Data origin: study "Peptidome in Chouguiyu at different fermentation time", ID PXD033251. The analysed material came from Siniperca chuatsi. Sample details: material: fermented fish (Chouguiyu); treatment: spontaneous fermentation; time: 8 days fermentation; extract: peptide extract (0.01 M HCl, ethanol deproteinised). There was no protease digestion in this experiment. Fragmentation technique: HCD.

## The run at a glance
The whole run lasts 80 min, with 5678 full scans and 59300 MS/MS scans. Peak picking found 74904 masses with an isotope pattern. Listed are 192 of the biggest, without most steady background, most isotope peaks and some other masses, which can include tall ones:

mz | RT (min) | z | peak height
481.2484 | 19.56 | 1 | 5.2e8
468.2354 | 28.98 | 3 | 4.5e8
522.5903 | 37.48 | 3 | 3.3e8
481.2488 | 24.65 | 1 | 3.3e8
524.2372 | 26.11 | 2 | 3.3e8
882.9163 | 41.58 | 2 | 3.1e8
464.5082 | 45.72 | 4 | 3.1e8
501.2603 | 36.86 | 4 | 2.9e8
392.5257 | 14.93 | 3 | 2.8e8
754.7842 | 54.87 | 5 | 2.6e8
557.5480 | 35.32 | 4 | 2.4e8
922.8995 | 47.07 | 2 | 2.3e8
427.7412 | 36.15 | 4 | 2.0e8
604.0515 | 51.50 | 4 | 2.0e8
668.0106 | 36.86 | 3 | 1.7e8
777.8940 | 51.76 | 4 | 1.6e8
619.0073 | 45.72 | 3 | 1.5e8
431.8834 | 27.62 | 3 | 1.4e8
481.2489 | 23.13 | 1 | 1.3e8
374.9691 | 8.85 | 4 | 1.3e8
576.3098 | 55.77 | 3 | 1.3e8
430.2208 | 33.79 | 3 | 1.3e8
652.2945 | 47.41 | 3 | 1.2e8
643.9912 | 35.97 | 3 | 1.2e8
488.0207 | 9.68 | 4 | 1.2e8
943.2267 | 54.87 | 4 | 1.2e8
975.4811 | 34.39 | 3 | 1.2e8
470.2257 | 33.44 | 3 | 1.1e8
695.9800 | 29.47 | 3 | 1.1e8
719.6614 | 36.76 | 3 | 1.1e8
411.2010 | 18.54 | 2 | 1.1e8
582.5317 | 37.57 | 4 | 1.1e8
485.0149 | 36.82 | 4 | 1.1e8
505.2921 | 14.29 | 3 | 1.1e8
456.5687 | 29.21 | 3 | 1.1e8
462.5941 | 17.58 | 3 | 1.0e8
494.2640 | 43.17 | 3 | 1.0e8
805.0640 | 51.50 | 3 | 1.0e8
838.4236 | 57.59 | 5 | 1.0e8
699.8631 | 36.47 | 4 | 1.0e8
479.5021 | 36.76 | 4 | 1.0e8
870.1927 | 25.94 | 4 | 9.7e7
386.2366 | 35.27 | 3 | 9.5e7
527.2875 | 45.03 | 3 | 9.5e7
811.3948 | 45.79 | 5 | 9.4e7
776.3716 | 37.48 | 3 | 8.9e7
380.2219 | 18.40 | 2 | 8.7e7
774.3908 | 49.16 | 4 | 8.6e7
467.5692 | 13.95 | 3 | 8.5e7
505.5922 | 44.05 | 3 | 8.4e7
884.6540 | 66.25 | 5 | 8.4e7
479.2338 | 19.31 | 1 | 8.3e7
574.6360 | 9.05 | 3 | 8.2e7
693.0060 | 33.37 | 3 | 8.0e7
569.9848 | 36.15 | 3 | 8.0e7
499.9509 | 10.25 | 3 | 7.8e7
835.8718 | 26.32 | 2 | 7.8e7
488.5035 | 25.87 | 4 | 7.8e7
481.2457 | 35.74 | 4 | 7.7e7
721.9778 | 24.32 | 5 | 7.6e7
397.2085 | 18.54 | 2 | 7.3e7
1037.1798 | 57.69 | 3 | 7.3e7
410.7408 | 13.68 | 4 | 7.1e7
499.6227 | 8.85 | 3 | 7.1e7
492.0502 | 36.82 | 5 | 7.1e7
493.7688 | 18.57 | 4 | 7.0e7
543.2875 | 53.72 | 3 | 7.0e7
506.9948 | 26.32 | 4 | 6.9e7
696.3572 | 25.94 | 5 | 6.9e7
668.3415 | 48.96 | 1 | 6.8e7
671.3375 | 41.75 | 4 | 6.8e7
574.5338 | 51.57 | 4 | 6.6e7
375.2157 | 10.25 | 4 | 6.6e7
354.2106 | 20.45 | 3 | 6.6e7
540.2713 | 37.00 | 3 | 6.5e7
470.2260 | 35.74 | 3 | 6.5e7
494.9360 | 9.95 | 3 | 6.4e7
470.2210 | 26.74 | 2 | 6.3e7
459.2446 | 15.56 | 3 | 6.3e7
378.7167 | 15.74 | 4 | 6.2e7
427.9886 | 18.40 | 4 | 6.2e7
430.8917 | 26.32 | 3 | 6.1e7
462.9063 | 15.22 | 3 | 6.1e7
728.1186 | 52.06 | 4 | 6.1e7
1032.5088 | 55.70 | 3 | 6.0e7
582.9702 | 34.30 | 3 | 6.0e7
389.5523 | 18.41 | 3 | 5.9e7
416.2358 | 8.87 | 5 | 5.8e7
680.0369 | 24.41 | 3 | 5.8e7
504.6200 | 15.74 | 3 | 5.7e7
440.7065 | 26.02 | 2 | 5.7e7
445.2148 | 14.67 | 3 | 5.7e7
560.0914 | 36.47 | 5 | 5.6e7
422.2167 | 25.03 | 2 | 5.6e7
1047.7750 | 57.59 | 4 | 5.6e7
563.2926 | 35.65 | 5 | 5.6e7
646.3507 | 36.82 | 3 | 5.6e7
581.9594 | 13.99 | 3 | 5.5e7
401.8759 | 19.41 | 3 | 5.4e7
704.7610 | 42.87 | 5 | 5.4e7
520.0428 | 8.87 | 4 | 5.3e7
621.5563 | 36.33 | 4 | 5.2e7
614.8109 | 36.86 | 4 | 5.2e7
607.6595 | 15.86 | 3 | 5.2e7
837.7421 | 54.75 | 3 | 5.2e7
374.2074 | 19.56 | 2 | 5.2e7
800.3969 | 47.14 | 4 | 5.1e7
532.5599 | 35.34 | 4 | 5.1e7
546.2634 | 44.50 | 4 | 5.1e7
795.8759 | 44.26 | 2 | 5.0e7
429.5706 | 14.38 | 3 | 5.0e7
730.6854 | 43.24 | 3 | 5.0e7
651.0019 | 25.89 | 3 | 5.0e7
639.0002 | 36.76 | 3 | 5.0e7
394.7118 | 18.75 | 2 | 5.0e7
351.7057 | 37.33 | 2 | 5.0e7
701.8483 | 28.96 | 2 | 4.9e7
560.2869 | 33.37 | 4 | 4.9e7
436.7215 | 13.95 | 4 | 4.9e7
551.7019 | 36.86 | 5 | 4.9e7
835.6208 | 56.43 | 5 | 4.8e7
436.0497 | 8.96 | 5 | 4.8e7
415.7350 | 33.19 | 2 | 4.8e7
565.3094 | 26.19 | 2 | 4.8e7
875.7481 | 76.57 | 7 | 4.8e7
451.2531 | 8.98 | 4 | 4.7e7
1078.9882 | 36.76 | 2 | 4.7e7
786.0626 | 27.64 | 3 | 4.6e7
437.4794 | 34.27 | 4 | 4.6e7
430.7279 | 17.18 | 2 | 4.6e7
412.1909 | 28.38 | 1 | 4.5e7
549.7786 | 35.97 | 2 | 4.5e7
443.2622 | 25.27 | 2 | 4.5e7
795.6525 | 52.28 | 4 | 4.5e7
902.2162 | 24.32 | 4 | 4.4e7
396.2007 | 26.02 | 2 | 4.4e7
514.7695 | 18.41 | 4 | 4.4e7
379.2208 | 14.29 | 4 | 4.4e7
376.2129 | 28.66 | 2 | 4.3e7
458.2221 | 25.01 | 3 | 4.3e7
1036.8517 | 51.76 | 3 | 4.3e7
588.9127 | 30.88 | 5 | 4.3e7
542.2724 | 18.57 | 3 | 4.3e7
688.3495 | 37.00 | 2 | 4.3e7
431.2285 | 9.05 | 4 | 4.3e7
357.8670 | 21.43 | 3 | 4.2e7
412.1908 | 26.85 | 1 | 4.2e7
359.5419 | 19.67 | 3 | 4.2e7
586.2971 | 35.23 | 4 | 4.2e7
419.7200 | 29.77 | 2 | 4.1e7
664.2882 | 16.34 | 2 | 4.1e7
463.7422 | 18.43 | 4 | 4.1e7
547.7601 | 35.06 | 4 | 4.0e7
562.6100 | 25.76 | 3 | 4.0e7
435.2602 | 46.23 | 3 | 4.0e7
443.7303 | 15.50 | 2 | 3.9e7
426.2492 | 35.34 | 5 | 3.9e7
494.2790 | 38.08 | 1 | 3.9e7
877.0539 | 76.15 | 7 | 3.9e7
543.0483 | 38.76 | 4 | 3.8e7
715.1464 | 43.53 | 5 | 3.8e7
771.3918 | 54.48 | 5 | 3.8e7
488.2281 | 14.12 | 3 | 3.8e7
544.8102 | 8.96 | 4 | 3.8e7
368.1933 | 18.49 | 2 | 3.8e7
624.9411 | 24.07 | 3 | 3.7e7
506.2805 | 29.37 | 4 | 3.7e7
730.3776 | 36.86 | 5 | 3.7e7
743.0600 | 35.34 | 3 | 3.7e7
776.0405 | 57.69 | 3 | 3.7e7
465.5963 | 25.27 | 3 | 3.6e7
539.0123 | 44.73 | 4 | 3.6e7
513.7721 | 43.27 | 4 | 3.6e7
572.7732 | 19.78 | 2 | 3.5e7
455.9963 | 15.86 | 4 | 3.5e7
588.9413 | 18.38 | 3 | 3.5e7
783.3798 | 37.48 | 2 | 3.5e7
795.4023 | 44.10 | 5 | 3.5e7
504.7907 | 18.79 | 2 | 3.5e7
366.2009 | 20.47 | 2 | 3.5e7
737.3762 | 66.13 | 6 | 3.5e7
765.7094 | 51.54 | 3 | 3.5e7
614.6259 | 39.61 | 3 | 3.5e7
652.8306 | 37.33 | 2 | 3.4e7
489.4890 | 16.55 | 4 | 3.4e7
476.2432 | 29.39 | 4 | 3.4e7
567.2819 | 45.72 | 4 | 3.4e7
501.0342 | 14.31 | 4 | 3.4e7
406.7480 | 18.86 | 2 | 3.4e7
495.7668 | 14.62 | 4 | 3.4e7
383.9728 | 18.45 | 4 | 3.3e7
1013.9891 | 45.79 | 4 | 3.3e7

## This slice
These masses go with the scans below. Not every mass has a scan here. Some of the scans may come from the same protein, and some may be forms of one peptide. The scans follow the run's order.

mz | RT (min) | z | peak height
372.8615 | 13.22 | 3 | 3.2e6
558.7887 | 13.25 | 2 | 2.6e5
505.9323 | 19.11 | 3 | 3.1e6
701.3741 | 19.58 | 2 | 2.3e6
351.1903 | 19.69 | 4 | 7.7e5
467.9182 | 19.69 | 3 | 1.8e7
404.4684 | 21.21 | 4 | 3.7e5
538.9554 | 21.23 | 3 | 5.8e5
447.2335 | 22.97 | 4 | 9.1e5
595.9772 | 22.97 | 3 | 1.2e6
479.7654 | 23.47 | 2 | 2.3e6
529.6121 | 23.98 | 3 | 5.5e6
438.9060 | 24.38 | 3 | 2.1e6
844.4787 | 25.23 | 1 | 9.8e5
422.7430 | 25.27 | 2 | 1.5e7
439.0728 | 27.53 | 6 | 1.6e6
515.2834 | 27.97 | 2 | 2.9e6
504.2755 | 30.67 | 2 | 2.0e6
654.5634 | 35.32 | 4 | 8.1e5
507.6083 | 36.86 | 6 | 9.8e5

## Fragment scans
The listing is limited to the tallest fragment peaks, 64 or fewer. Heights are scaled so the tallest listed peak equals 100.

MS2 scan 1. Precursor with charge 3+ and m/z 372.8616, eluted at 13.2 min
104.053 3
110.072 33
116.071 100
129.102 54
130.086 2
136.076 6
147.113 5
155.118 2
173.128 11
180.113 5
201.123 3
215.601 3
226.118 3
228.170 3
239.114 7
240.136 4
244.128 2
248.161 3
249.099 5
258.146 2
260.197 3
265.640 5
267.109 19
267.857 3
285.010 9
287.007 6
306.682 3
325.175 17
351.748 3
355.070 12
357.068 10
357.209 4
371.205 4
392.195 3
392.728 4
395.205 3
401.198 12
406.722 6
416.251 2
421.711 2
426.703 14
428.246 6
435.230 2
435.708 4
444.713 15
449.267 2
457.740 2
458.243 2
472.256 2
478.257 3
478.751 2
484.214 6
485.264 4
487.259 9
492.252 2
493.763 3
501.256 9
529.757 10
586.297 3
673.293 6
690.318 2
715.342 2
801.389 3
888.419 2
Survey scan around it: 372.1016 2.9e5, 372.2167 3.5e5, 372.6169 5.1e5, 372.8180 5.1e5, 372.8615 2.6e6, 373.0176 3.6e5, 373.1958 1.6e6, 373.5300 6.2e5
Candidates:
#1 HEKYDKSLP, probability 0.99
Source protein: Glyceraldehyde-3-phosphate dehydrogenase (D7RF66, Siniperca chuatsi)
Identified fragments: 116.071 = y1, 110.072 = H immonium, 267.109 = b2, 444.713 = b7++, 401.198 = b6++, 173.128 = SL-CO internal, 501.256 = b8++, 239.114 = a2, 673.293 = b5, 136.076 = Y immonium, 249.099 = b2-H2O, 240.136 = EK-H2O internal, 435.708 = b7-H2O++, 201.123 = SL internal, 392.195 = b6-H2O++, 801.389 = b6, 395.205 = b3, 258.146 = EK internal, 492.252 = b8-H2O++, 888.419 = b7, 244.128 = DK internal

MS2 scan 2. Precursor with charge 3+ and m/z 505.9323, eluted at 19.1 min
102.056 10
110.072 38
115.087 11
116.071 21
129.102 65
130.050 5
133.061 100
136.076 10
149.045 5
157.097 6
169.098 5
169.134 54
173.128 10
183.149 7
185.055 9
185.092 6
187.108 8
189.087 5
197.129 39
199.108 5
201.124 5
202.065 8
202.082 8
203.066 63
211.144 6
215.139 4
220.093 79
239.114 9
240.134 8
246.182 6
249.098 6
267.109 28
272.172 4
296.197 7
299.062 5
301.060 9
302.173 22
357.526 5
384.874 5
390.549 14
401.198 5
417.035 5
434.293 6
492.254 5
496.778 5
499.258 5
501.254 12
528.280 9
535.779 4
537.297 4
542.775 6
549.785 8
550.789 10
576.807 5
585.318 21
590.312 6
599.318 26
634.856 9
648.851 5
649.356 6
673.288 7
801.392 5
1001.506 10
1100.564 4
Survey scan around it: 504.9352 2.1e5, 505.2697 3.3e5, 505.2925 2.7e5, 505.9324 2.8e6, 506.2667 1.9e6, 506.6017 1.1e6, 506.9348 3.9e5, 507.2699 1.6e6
Compared with scan 1, the neutral mass is about 399.21 Da heavier. The peaks in common include scan 1's b2, b5, b6, b6++ and b8++.
Candidates:
#1 HEKYDKSLPVVSN, probability 0.99
Source protein: Glyceraldehyde-3-phosphate dehydrogenase (D7RF66, Siniperca chuatsi)
Identified fragments: 133.061 = y1, 220.093 = y2, 203.066 = y2-NH3, 169.134 = PV-CO internal, 197.129 = PV internal, 110.072 = H immonium, 267.109 = b2, 599.318 = b10++, 501.254 = b8++, 136.076 = Y immonium, 173.128 = SL-CO internal, 102.056 = E immonium, 1001.506 = b8, 239.114 = a2, 202.082 = y2-H2O, 549.785 = b9++, 187.108 = VS internal, 673.288 = b5, 183.149 = LP-CO internal, 296.197 = PVV internal, 249.098 = b2-H2O, 590.312 = b10-H2O++, 211.144 = LP internal, 649.356 = b11++ iso1, 401.198 = b6++, 201.124 = SL internal, 801.392 = b6, 648.851 = b11++, 169.098 = VS-H2O internal, 492.254 = b8-H2O++

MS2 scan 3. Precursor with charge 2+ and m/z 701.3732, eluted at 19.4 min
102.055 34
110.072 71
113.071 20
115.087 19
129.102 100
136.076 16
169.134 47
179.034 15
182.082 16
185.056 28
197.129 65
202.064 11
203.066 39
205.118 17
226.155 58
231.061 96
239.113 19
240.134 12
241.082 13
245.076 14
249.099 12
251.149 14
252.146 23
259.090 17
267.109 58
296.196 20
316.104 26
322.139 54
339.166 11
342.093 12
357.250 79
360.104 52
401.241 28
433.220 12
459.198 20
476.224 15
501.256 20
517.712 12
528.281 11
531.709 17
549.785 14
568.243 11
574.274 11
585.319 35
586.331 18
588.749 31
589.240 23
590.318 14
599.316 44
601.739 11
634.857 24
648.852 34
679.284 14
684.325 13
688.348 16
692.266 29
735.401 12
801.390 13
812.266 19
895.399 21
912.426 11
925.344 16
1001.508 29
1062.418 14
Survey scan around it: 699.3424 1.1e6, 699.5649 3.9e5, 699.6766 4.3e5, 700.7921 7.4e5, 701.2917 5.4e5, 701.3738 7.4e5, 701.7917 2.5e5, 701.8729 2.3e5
Compared with scan 2, the neutral mass is about 114.04 Da lighter. The peaks in common include scan 2's b2, b6, b8, b8++, b9++, b10++ and b11++.
Candidates:
#1 HEKYDKSLPVVS, probability 0.99
Source protein: Glyceraldehyde-3-phosphate dehydrogenase (D7RF66, Siniperca chuatsi)
Identified fragments: 110.072 = H immonium, 267.109 = b2, 599.316 = b10++, 648.852 = b11++, 102.055 = E immonium, 1001.508 = b8, 401.241 = y4, 501.256 = b8++, 296.196 = PVV internal, 239.113 = a2, 205.118 = y2, 136.076 = Y immonium, 549.785 = b9++, 590.318 = b10-H2O++, 801.390 = b6, 249.099 = b2-H2O

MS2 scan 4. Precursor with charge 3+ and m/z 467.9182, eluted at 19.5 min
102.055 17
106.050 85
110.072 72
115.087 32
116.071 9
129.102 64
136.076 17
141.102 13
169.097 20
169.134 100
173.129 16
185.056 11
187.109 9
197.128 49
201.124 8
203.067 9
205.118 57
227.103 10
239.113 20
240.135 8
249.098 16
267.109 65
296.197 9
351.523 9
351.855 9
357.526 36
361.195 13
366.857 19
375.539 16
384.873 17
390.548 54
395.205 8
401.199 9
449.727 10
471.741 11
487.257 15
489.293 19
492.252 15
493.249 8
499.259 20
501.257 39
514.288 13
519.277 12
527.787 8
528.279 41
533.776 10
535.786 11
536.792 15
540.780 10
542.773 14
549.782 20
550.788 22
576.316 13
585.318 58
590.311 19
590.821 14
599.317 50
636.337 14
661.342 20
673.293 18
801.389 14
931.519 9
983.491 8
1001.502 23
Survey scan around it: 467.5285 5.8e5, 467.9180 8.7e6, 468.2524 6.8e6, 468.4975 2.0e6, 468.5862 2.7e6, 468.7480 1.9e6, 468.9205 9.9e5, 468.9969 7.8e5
Same neutral mass as scan 3, in a different charge state and at about the same time. Shared peaks include scan 3's b2, b6, b8, b8++, b9++, b10++ and y2.
Candidates:
#1 HEKYDKSLPVVS, probability 0.99
Source protein: Glyceraldehyde-3-phosphate dehydrogenase (D7RF66, Siniperca chuatsi)
Identified fragments: 106.050 = y1, 110.072 = H immonium, 267.109 = b2, 205.118 = y2, 599.317 = b10++, 501.257 = b8++, 1001.502 = b8, 549.782 = b9++, 239.113 = a2, 590.311 = b10-H2O++, 673.293 = b5, 136.076 = Y immonium, 102.055 = E immonium, 249.098 = b2-H2O, 492.252 = b8-H2O++, 801.389 = b6, 540.780 = b9-H2O++, 401.199 = b6++, 187.109 = y2-H2O, 296.197 = PVV internal, 983.491 = b8-H2O, 395.205 = b3

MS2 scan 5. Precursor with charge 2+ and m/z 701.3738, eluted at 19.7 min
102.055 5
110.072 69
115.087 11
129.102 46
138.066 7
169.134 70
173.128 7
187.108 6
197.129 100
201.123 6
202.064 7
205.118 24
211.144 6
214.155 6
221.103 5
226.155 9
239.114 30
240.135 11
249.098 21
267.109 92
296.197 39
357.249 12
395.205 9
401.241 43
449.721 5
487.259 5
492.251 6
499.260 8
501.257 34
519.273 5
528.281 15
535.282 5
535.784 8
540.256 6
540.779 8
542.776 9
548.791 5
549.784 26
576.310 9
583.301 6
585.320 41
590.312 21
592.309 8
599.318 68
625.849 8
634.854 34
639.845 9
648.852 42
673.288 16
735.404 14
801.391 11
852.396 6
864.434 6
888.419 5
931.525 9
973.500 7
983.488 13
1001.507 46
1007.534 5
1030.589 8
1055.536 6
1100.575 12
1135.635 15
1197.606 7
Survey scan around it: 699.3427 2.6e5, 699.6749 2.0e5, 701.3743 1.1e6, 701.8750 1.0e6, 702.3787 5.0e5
The same neutral mass as scan 4, at another charge and at about the same time. Recurring here: scan 4's b3, b5, b6, b8, b8++, b9++, b10++ and y2.
Candidates:
#1 HEKYDKSLPVVS, probability 0.99
Source protein: Glyceraldehyde-3-phosphate dehydrogenase (D7RF66, Siniperca chuatsi)
Identified fragments: 197.129 = PV internal, 267.109 = b2, 169.134 = PV-CO internal, 110.072 = H immonium, 599.318 = b10++, 1001.507 = b8, 401.241 = y4, 648.852 = b11++, 296.197 = PVV internal, 501.257 = b8++, 239.114 = a2, 549.784 = b9++, 205.118 = y2, 590.312 = b10-H2O++, 249.098 = b2-H2O, 673.288 = b5, 1135.635 = y10, 983.488 = b8-H2O, 801.391 = b6, 639.845 = b11-H2O++, 395.205 = b3, 540.779 = b9-H2O++, 173.128 = SL-CO internal, 540.256 = b4-H2O, 211.144 = LP internal, 201.123 = SL internal, 187.108 = y2-H2O, 492.251 = b8-H2O++, 1007.534 = y9, 888.419 = b7, 102.055 = E immonium

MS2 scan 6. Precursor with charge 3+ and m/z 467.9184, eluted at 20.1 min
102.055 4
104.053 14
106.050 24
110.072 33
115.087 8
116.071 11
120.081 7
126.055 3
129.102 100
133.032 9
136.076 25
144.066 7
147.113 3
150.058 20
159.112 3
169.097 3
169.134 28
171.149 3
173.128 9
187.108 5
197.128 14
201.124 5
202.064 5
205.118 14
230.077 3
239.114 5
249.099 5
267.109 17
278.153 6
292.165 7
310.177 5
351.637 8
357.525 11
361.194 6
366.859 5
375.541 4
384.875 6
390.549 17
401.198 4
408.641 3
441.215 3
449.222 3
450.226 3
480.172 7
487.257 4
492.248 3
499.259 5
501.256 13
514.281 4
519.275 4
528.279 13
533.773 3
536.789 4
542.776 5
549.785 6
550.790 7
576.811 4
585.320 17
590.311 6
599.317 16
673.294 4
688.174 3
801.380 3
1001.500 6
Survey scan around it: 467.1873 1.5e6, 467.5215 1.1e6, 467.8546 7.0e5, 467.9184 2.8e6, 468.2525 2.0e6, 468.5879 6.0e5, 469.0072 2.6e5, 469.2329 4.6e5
Same neutral mass as scan 5, at another charge and at about the same time. Shared peaks include scan 5's b2, b5, b8, b8++, b9++, b10++ and y2.
Candidates:
#1 HEKYDKSLPVVS, probability 0.99
Source protein: Glyceraldehyde-3-phosphate dehydrogenase (D7RF66, Siniperca chuatsi)
Identified fragments: 110.072 = H immonium, 136.076 = Y immonium, 106.050 = y1, 267.109 = b2, 599.317 = b10++, 205.118 = y2, 501.256 = b8++, 590.311 = b10-H2O++, 1001.500 = b8, 549.785 = b9++, 187.108 = y2-H2O, 249.099 = b2-H2O, 239.114 = a2, 401.198 = b6++, 102.055 = E immonium, 673.294 = b5, 492.248 = b8-H2O++

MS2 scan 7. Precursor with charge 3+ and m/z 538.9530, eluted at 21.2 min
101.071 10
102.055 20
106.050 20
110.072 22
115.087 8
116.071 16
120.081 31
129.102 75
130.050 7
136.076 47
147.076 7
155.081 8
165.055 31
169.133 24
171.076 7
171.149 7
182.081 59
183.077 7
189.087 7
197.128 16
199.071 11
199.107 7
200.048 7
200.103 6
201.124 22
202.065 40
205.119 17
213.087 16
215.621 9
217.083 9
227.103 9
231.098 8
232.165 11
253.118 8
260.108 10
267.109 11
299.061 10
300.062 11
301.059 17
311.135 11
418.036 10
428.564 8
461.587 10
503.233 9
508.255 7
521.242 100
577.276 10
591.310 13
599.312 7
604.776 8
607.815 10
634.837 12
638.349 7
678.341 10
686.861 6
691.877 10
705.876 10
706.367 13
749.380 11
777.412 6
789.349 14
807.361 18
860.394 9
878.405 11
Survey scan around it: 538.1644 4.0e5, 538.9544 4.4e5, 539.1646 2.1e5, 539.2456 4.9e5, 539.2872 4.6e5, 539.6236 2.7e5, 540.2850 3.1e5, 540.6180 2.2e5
Compared with scan 6, this peptide measures about 213.10 Da heavier. Shared peaks include that scan's y1 and y2. Shifted by that mass, divided by the ion's charge: that scan's b8++ to 607.815 (b10++ here), b10++ to 705.876 (b12++ here).
Candidates:
#1 VNHEKYDKSLPVVS, probability 0.60
Source protein: Glyceraldehyde-3-phosphate dehydrogenase (D7RF66, Siniperca chuatsi), if the peptide is right
Identified fragments: 136.076 = Y immonium, 110.072 = H immonium, 106.050 = y1, 102.055 = E immonium, 205.119 = y2, 749.380 = y13-H2O++, 607.815 = b10++, 705.876 = b12++

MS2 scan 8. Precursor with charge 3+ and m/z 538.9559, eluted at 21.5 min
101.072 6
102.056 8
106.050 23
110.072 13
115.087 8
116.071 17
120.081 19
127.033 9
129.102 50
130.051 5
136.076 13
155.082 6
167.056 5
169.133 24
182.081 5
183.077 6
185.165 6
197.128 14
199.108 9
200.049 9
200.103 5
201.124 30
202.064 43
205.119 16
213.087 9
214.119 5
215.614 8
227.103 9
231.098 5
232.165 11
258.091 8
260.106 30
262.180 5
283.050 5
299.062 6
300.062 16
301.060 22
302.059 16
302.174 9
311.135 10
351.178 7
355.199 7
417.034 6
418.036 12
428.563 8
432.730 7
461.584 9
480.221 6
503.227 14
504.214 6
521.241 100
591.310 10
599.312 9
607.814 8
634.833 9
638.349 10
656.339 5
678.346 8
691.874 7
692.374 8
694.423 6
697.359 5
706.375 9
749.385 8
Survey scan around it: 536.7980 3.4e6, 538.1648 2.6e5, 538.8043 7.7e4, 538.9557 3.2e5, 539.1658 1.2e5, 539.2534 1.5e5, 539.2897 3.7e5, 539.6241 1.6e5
Against scan 6, the neutral mass is about 213.11 Da heavier. Shared peaks include that scan's y1 and y2. Moved by the same mass, divided by the ion's charge: scan 6's b2 to 480.221 (b4 here), b8++ to 607.814 (b10++ here), b9++ to 656.339 (b11++ here).
Candidates:
#1 VNHEKYDKSLPVVS, probability 0.90
Source protein: Glyceraldehyde-3-phosphate dehydrogenase (D7RF66, Siniperca chuatsi)
Identified fragments: 106.050 = y1, 205.119 = y2, 136.076 = Y immonium, 110.072 = H immonium, 607.814 = b10++, 749.385 = y13-H2O++, 102.056 = E immonium, 692.374 = y12-H2O++, 351.178 = b3, 480.221 = b4, 697.359 = b12-NH3++, 656.339 = b11++, 214.119 = b2

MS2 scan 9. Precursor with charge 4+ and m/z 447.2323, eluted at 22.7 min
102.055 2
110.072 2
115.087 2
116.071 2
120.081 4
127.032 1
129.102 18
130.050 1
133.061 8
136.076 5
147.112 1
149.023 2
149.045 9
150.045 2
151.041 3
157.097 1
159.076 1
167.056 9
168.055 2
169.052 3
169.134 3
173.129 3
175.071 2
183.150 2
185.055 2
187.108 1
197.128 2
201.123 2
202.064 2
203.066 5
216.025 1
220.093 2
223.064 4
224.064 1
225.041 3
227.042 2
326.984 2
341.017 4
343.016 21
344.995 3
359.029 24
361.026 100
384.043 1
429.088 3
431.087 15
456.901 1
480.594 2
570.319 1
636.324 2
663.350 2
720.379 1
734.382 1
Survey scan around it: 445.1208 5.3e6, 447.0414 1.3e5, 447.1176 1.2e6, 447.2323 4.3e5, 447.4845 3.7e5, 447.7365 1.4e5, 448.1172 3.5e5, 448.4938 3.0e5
Against scan 2, this peptide measures about 270.13 Da heavier. The peaks in common include that scan's y1 and y2. Shifted by that mass, divided by the ion's charge: scan 2's b8++ to 636.324 (b11++ here), b10++ to 734.382 (b13++ here).
Candidates:
#1 GVNHEKYDKSLPVVSN, probability 0.90
Source protein: Glyceraldehyde-3-phosphate dehydrogenase (D7RF66, Siniperca chuatsi)
Identified fragments: 129.102 = a2, 133.061 = y1, 203.066 = y2-NH3, 136.076 = Y immonium, 110.072 = H immonium, 636.324 = b11++, 102.055 = E immonium, 220.093 = y2, 456.901 = b12+++, 734.382 = b13++, 157.097 = b2

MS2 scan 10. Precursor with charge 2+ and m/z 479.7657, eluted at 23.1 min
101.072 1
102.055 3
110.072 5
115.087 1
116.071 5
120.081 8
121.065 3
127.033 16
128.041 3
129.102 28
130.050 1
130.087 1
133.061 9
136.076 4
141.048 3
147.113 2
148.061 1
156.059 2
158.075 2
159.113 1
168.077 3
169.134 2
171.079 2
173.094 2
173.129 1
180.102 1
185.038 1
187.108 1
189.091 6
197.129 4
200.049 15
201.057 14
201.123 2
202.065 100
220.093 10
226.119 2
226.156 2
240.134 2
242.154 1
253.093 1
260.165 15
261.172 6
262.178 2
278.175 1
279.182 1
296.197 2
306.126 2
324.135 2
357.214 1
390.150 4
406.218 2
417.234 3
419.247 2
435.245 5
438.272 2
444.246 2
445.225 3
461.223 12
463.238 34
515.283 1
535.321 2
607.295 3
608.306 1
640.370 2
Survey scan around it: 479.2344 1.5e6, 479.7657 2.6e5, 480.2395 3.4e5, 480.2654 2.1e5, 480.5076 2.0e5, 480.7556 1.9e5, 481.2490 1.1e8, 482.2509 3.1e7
Compared with scan 2, this peptide measures about 557.26 Da lighter. Recurring here: that scan's y1 and y2. Moved by the same mass: that scan's b8 to 444.246 (b4 here).
Candidates:
#1 DKSLPVVSN, probability 0.90
Source protein: Glyceraldehyde-3-phosphate dehydrogenase (D7RF66, Siniperca chuatsi)
Identified fragments: 220.093 = y2, 133.061 = y1, 640.370 = b6, 226.119 = b2-H2O, 444.246 = b4, 515.283 = y5

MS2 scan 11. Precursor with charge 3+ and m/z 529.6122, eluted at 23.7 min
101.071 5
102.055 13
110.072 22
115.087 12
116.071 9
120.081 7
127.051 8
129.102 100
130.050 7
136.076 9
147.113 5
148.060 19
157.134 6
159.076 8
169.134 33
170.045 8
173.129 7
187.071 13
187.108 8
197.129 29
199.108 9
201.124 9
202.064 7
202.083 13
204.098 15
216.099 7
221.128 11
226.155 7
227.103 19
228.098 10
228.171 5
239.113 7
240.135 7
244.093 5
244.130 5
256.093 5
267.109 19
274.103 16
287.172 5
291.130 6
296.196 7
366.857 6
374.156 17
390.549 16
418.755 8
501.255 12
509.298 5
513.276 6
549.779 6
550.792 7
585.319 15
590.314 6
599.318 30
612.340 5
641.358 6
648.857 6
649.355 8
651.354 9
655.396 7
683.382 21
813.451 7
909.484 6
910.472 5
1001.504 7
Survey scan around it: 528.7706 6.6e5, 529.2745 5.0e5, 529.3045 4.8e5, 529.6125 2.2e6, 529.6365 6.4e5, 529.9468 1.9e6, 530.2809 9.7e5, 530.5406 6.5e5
Compared with scan 2, the neutral mass is about 71.04 Da heavier. Shared peaks include scan 2's b2, b8, b8++, b9++, b10++ and b11++. Moved by the same mass: that scan's y1 to 204.098 (y2 here), y2 to 291.130 (y3 here).
Candidates:
#1 HEKYDKSLPVVSNA, probability 0.90
Source protein: Glyceraldehyde-3-phosphate dehydrogenase (D7RF66, Siniperca chuatsi)
Identified fragments: 599.318 = b10++, 110.072 = H immonium, 267.109 = b2, 274.103 = y3-NH3, 204.098 = y2, 187.071 = y2-NH3, 102.055 = E immonium, 501.255 = b8++, 136.076 = Y immonium, 649.355 = b11++ iso1, 239.113 = a2, 1001.504 = b8, 296.196 = PVV internal, 291.130 = y3, 648.857 = b11++, 590.314 = b10-H2O++, 549.779 = b9++

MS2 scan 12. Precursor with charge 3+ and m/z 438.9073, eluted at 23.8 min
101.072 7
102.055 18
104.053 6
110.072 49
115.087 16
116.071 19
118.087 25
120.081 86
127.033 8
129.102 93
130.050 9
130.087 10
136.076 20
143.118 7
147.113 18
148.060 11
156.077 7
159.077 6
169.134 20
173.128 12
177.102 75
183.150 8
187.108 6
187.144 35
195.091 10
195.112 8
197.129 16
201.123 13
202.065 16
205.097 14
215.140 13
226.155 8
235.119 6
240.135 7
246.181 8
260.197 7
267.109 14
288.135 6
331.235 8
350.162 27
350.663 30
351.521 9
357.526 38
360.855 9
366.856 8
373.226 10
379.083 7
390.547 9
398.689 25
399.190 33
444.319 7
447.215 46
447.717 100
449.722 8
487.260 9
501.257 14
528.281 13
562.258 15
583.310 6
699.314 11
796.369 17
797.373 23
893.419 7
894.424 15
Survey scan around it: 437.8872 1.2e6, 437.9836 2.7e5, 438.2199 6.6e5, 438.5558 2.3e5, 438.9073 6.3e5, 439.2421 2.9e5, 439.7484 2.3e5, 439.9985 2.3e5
Candidates:
#1 HEKYDKSLPVV, probability 0.35
Source protein: Glyceraldehyde-3-phosphate dehydrogenase (D7RF66, Siniperca chuatsi), if the peptide is right
Identified fragments: 110.072 = H immonium, 118.087 = y1, 136.076 = Y immonium, 102.055 = E immonium, 501.257 = b8++, 267.109 = b2
Further peaks fit a co-eluting peptide: GFTLPPHNSRGE, charge 3, m/z 437.89; its peaks: 148.060 = y1, 205.097 = b2, 562.258 = y5, 699.314 = y6, 796.369 = y7, 893.419 = y8

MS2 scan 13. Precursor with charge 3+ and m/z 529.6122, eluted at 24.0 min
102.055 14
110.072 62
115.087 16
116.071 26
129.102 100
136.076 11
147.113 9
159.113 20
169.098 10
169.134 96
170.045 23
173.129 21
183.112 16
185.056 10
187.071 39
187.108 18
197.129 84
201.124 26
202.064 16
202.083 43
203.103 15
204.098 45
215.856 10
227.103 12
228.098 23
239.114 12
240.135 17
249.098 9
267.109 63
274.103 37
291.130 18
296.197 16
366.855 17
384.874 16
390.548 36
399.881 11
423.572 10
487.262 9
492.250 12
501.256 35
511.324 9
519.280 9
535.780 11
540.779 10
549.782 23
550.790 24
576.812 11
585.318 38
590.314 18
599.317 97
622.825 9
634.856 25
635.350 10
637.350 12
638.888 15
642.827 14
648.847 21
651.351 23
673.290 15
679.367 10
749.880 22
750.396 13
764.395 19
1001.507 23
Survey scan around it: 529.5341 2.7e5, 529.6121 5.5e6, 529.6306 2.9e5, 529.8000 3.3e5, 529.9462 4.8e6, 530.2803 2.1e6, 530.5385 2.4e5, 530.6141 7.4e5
Same precursor as scan 11 and at about the same time. Shared peaks include that scan's b2, b8, b8++, b9++, b10++, b11++, y2 and y3.
Candidates:
#1 HEKYDKSLPVVSNA, probability 0.99
Source protein: Glyceraldehyde-3-phosphate dehydrogenase (D7RF66, Siniperca chuatsi)
Identified fragments: 599.317 = b10++, 267.109 = b2, 110.072 = H immonium, 204.098 = y2, 187.071 = y2-NH3, 274.103 = y3-NH3, 501.256 = b8++, 1001.507 = b8, 549.782 = b9++, 648.847 = b11++, 590.314 = b10-H2O++, 291.130 = y3, 296.197 = PVV internal, 673.290 = b5, 102.055 = E immonium, 492.250 = b8-H2O++, 239.114 = a2, 136.076 = Y immonium, 540.779 = b9-H2O++, 249.098 = b2-H2O

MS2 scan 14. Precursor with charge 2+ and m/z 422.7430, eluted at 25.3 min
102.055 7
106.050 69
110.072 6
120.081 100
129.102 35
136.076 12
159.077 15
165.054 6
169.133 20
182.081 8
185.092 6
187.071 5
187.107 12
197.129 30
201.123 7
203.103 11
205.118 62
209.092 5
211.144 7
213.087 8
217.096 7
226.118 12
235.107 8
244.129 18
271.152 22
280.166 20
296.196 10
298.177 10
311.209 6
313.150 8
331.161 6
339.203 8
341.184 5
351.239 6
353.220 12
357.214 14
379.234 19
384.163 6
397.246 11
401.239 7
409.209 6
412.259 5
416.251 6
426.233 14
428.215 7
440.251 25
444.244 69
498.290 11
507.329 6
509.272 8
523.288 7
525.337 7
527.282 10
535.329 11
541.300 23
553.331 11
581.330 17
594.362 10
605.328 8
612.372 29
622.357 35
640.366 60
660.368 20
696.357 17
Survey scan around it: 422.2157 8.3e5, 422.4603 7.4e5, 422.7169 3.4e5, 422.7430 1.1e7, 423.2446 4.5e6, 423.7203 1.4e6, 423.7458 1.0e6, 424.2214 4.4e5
Compared with scan 10, the neutral mass is about 114.05 Da lighter. Shared peaks include scan 10's b4 and b6. Shifted by that mass: that scan's y2 to 106.050 (y1 here), y5 to 401.239 (y4 here).
Candidates:
#1 DKSLPVVS, probability 0.95
Source protein: Glyceraldehyde-3-phosphate dehydrogenase (D7RF66, Siniperca chuatsi)
Identified fragments: 444.244 = b4, 106.050 = y1, 205.118 = y2, 640.366 = b6, 622.357 = b6-H2O, 612.372 = a6, 541.300 = b5, 271.152 = b5++, 280.166 = SLP-H2O internal, 244.129 = b2, 426.233 = b4-H2O, 226.118 = b2-H2O, 187.107 = y2-H2O, 397.246 = SLPV internal, 298.177 = SLP internal, 296.196 = PVV internal, 313.150 = b3-H2O, 523.288 = b5-H2O, 401.239 = y4, 331.161 = b3, 416.251 = a4

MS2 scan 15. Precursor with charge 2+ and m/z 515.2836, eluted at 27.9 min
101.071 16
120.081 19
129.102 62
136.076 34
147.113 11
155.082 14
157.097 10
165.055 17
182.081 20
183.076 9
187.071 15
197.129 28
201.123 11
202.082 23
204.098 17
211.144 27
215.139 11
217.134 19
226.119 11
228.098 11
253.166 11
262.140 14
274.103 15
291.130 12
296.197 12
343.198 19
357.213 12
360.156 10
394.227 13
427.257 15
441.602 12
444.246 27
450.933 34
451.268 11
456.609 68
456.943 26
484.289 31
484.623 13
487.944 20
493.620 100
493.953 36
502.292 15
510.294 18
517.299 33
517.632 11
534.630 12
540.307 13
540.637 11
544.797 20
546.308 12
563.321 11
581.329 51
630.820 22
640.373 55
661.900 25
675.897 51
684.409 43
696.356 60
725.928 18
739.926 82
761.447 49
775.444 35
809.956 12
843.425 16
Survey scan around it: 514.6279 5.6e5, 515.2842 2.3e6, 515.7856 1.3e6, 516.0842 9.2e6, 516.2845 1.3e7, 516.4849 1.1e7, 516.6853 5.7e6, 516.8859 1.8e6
Relative to scan 10, this peptide measures about 71.04 Da heavier. Shared peaks include that scan's b4 and b6. Moved by the same mass: that scan's y1 to 204.098 (y2 here), y2 to 291.130 (y3 here).
Candidates:
#1 DKSLPVVSNA, probability 0.90
Source protein: Glyceraldehyde-3-phosphate dehydrogenase (D7RF66, Siniperca chuatsi)
Identified fragments: 640.373 = b6, 444.246 = b4, 204.098 = y2, 187.071 = y2-NH3, 274.103 = y3-NH3, 291.130 = y3, 226.119 = b2-H2O

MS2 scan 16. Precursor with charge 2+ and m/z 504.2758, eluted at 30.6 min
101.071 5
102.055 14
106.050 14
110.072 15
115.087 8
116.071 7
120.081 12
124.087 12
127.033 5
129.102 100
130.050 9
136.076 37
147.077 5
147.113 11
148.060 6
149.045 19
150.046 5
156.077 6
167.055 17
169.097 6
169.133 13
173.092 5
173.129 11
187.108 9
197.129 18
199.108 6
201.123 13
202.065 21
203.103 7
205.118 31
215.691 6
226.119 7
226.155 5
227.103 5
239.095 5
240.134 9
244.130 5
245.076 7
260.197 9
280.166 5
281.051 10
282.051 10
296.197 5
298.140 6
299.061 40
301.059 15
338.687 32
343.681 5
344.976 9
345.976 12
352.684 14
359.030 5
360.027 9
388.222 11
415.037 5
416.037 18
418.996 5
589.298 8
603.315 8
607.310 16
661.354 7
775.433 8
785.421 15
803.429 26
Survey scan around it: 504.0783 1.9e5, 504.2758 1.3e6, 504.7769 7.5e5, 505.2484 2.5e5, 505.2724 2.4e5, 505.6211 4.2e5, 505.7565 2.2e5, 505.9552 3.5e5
Compared with scan 14, this peptide measures about 163.07 Da heavier. Recurring here: that scan's y1 and y2. Moved by the same mass, divided by the ion's charge: scan 14's b4 to 607.310 (b5 here), b5++ to 352.684 (b6++ here), b6 to 803.429 (b7 here).
Candidates:
#1 YDKSLPVVS, probability 0.90
Source protein: Glyceraldehyde-3-phosphate dehydrogenase (D7RF66, Siniperca chuatsi)
Identified fragments: 136.076 = Y immonium, 205.118 = y2, 803.429 = b7, 607.310 = b5, 785.421 = b7-H2O, 352.684 = b6++, 106.050 = y1, 187.108 = y2-H2O, 775.433 = a7, 589.298 = b5-H2O, 296.197 = PVV internal, 343.681 = b6-H2O++

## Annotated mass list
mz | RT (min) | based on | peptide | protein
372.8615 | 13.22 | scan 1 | HEKYDKSLP | Glyceraldehyde-3-phosphate dehydrogenase (D7RF66)
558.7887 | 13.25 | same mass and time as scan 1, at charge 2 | HEKYDKSLP | Glyceraldehyde-3-phosphate dehydrogenase (D7RF66)
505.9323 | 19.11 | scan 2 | HEKYDKSLPVVSN | Glyceraldehyde-3-phosphate dehydrogenase (D7RF66)
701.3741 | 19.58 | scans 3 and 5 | HEKYDKSLPVVS | Glyceraldehyde-3-phosphate dehydrogenase (D7RF66)
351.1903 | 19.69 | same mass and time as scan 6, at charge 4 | HEKYDKSLPVVS | Glyceraldehyde-3-phosphate dehydrogenase (D7RF66)
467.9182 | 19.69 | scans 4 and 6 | HEKYDKSLPVVS | Glyceraldehyde-3-phosphate dehydrogenase (D7RF66)
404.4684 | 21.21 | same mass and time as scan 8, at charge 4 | VNHEKYDKSLPVVS | Glyceraldehyde-3-phosphate dehydrogenase (D7RF66)
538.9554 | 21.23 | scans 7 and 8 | VNHEKYDKSLPVVS | Glyceraldehyde-3-phosphate dehydrogenase (D7RF66)
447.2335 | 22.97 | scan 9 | GVNHEKYDKSLPVVSN | Glyceraldehyde-3-phosphate dehydrogenase (D7RF66)
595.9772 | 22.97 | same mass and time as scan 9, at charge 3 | GVNHEKYDKSLPVVSN | Glyceraldehyde-3-phosphate dehydrogenase (D7RF66)
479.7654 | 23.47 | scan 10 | DKSLPVVSN | Glyceraldehyde-3-phosphate dehydrogenase (D7RF66)
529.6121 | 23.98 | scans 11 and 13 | HEKYDKSLPVVSNA | Glyceraldehyde-3-phosphate dehydrogenase (D7RF66)
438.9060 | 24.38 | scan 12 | HEKYDKSLPVV (only a guess) | Glyceraldehyde-3-phosphate dehydrogenase (D7RF66), if the peptide is right
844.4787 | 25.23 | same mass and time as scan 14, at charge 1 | DKSLPVVS | Glyceraldehyde-3-phosphate dehydrogenase (D7RF66)
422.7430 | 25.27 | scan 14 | DKSLPVVS | Glyceraldehyde-3-phosphate dehydrogenase (D7RF66)
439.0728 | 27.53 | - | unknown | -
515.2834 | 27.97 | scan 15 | DKSLPVVSNA | Glyceraldehyde-3-phosphate dehydrogenase (D7RF66)
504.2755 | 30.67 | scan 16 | YDKSLPVVS | Glyceraldehyde-3-phosphate dehydrogenase (D7RF66)
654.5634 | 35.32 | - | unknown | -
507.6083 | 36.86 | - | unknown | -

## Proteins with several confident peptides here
- Scans 1, 2, 3, 4, 5, 6, 8, 9, 10, 11, 13, 14, 15 and 16: 10 peptides of Glyceraldehyde-3-phosphate dehydrogenase (D7RF66, Siniperca chuatsi). These scans cover residues 132-148 of its 333 residues. Scans 7 and 12 may belong here too.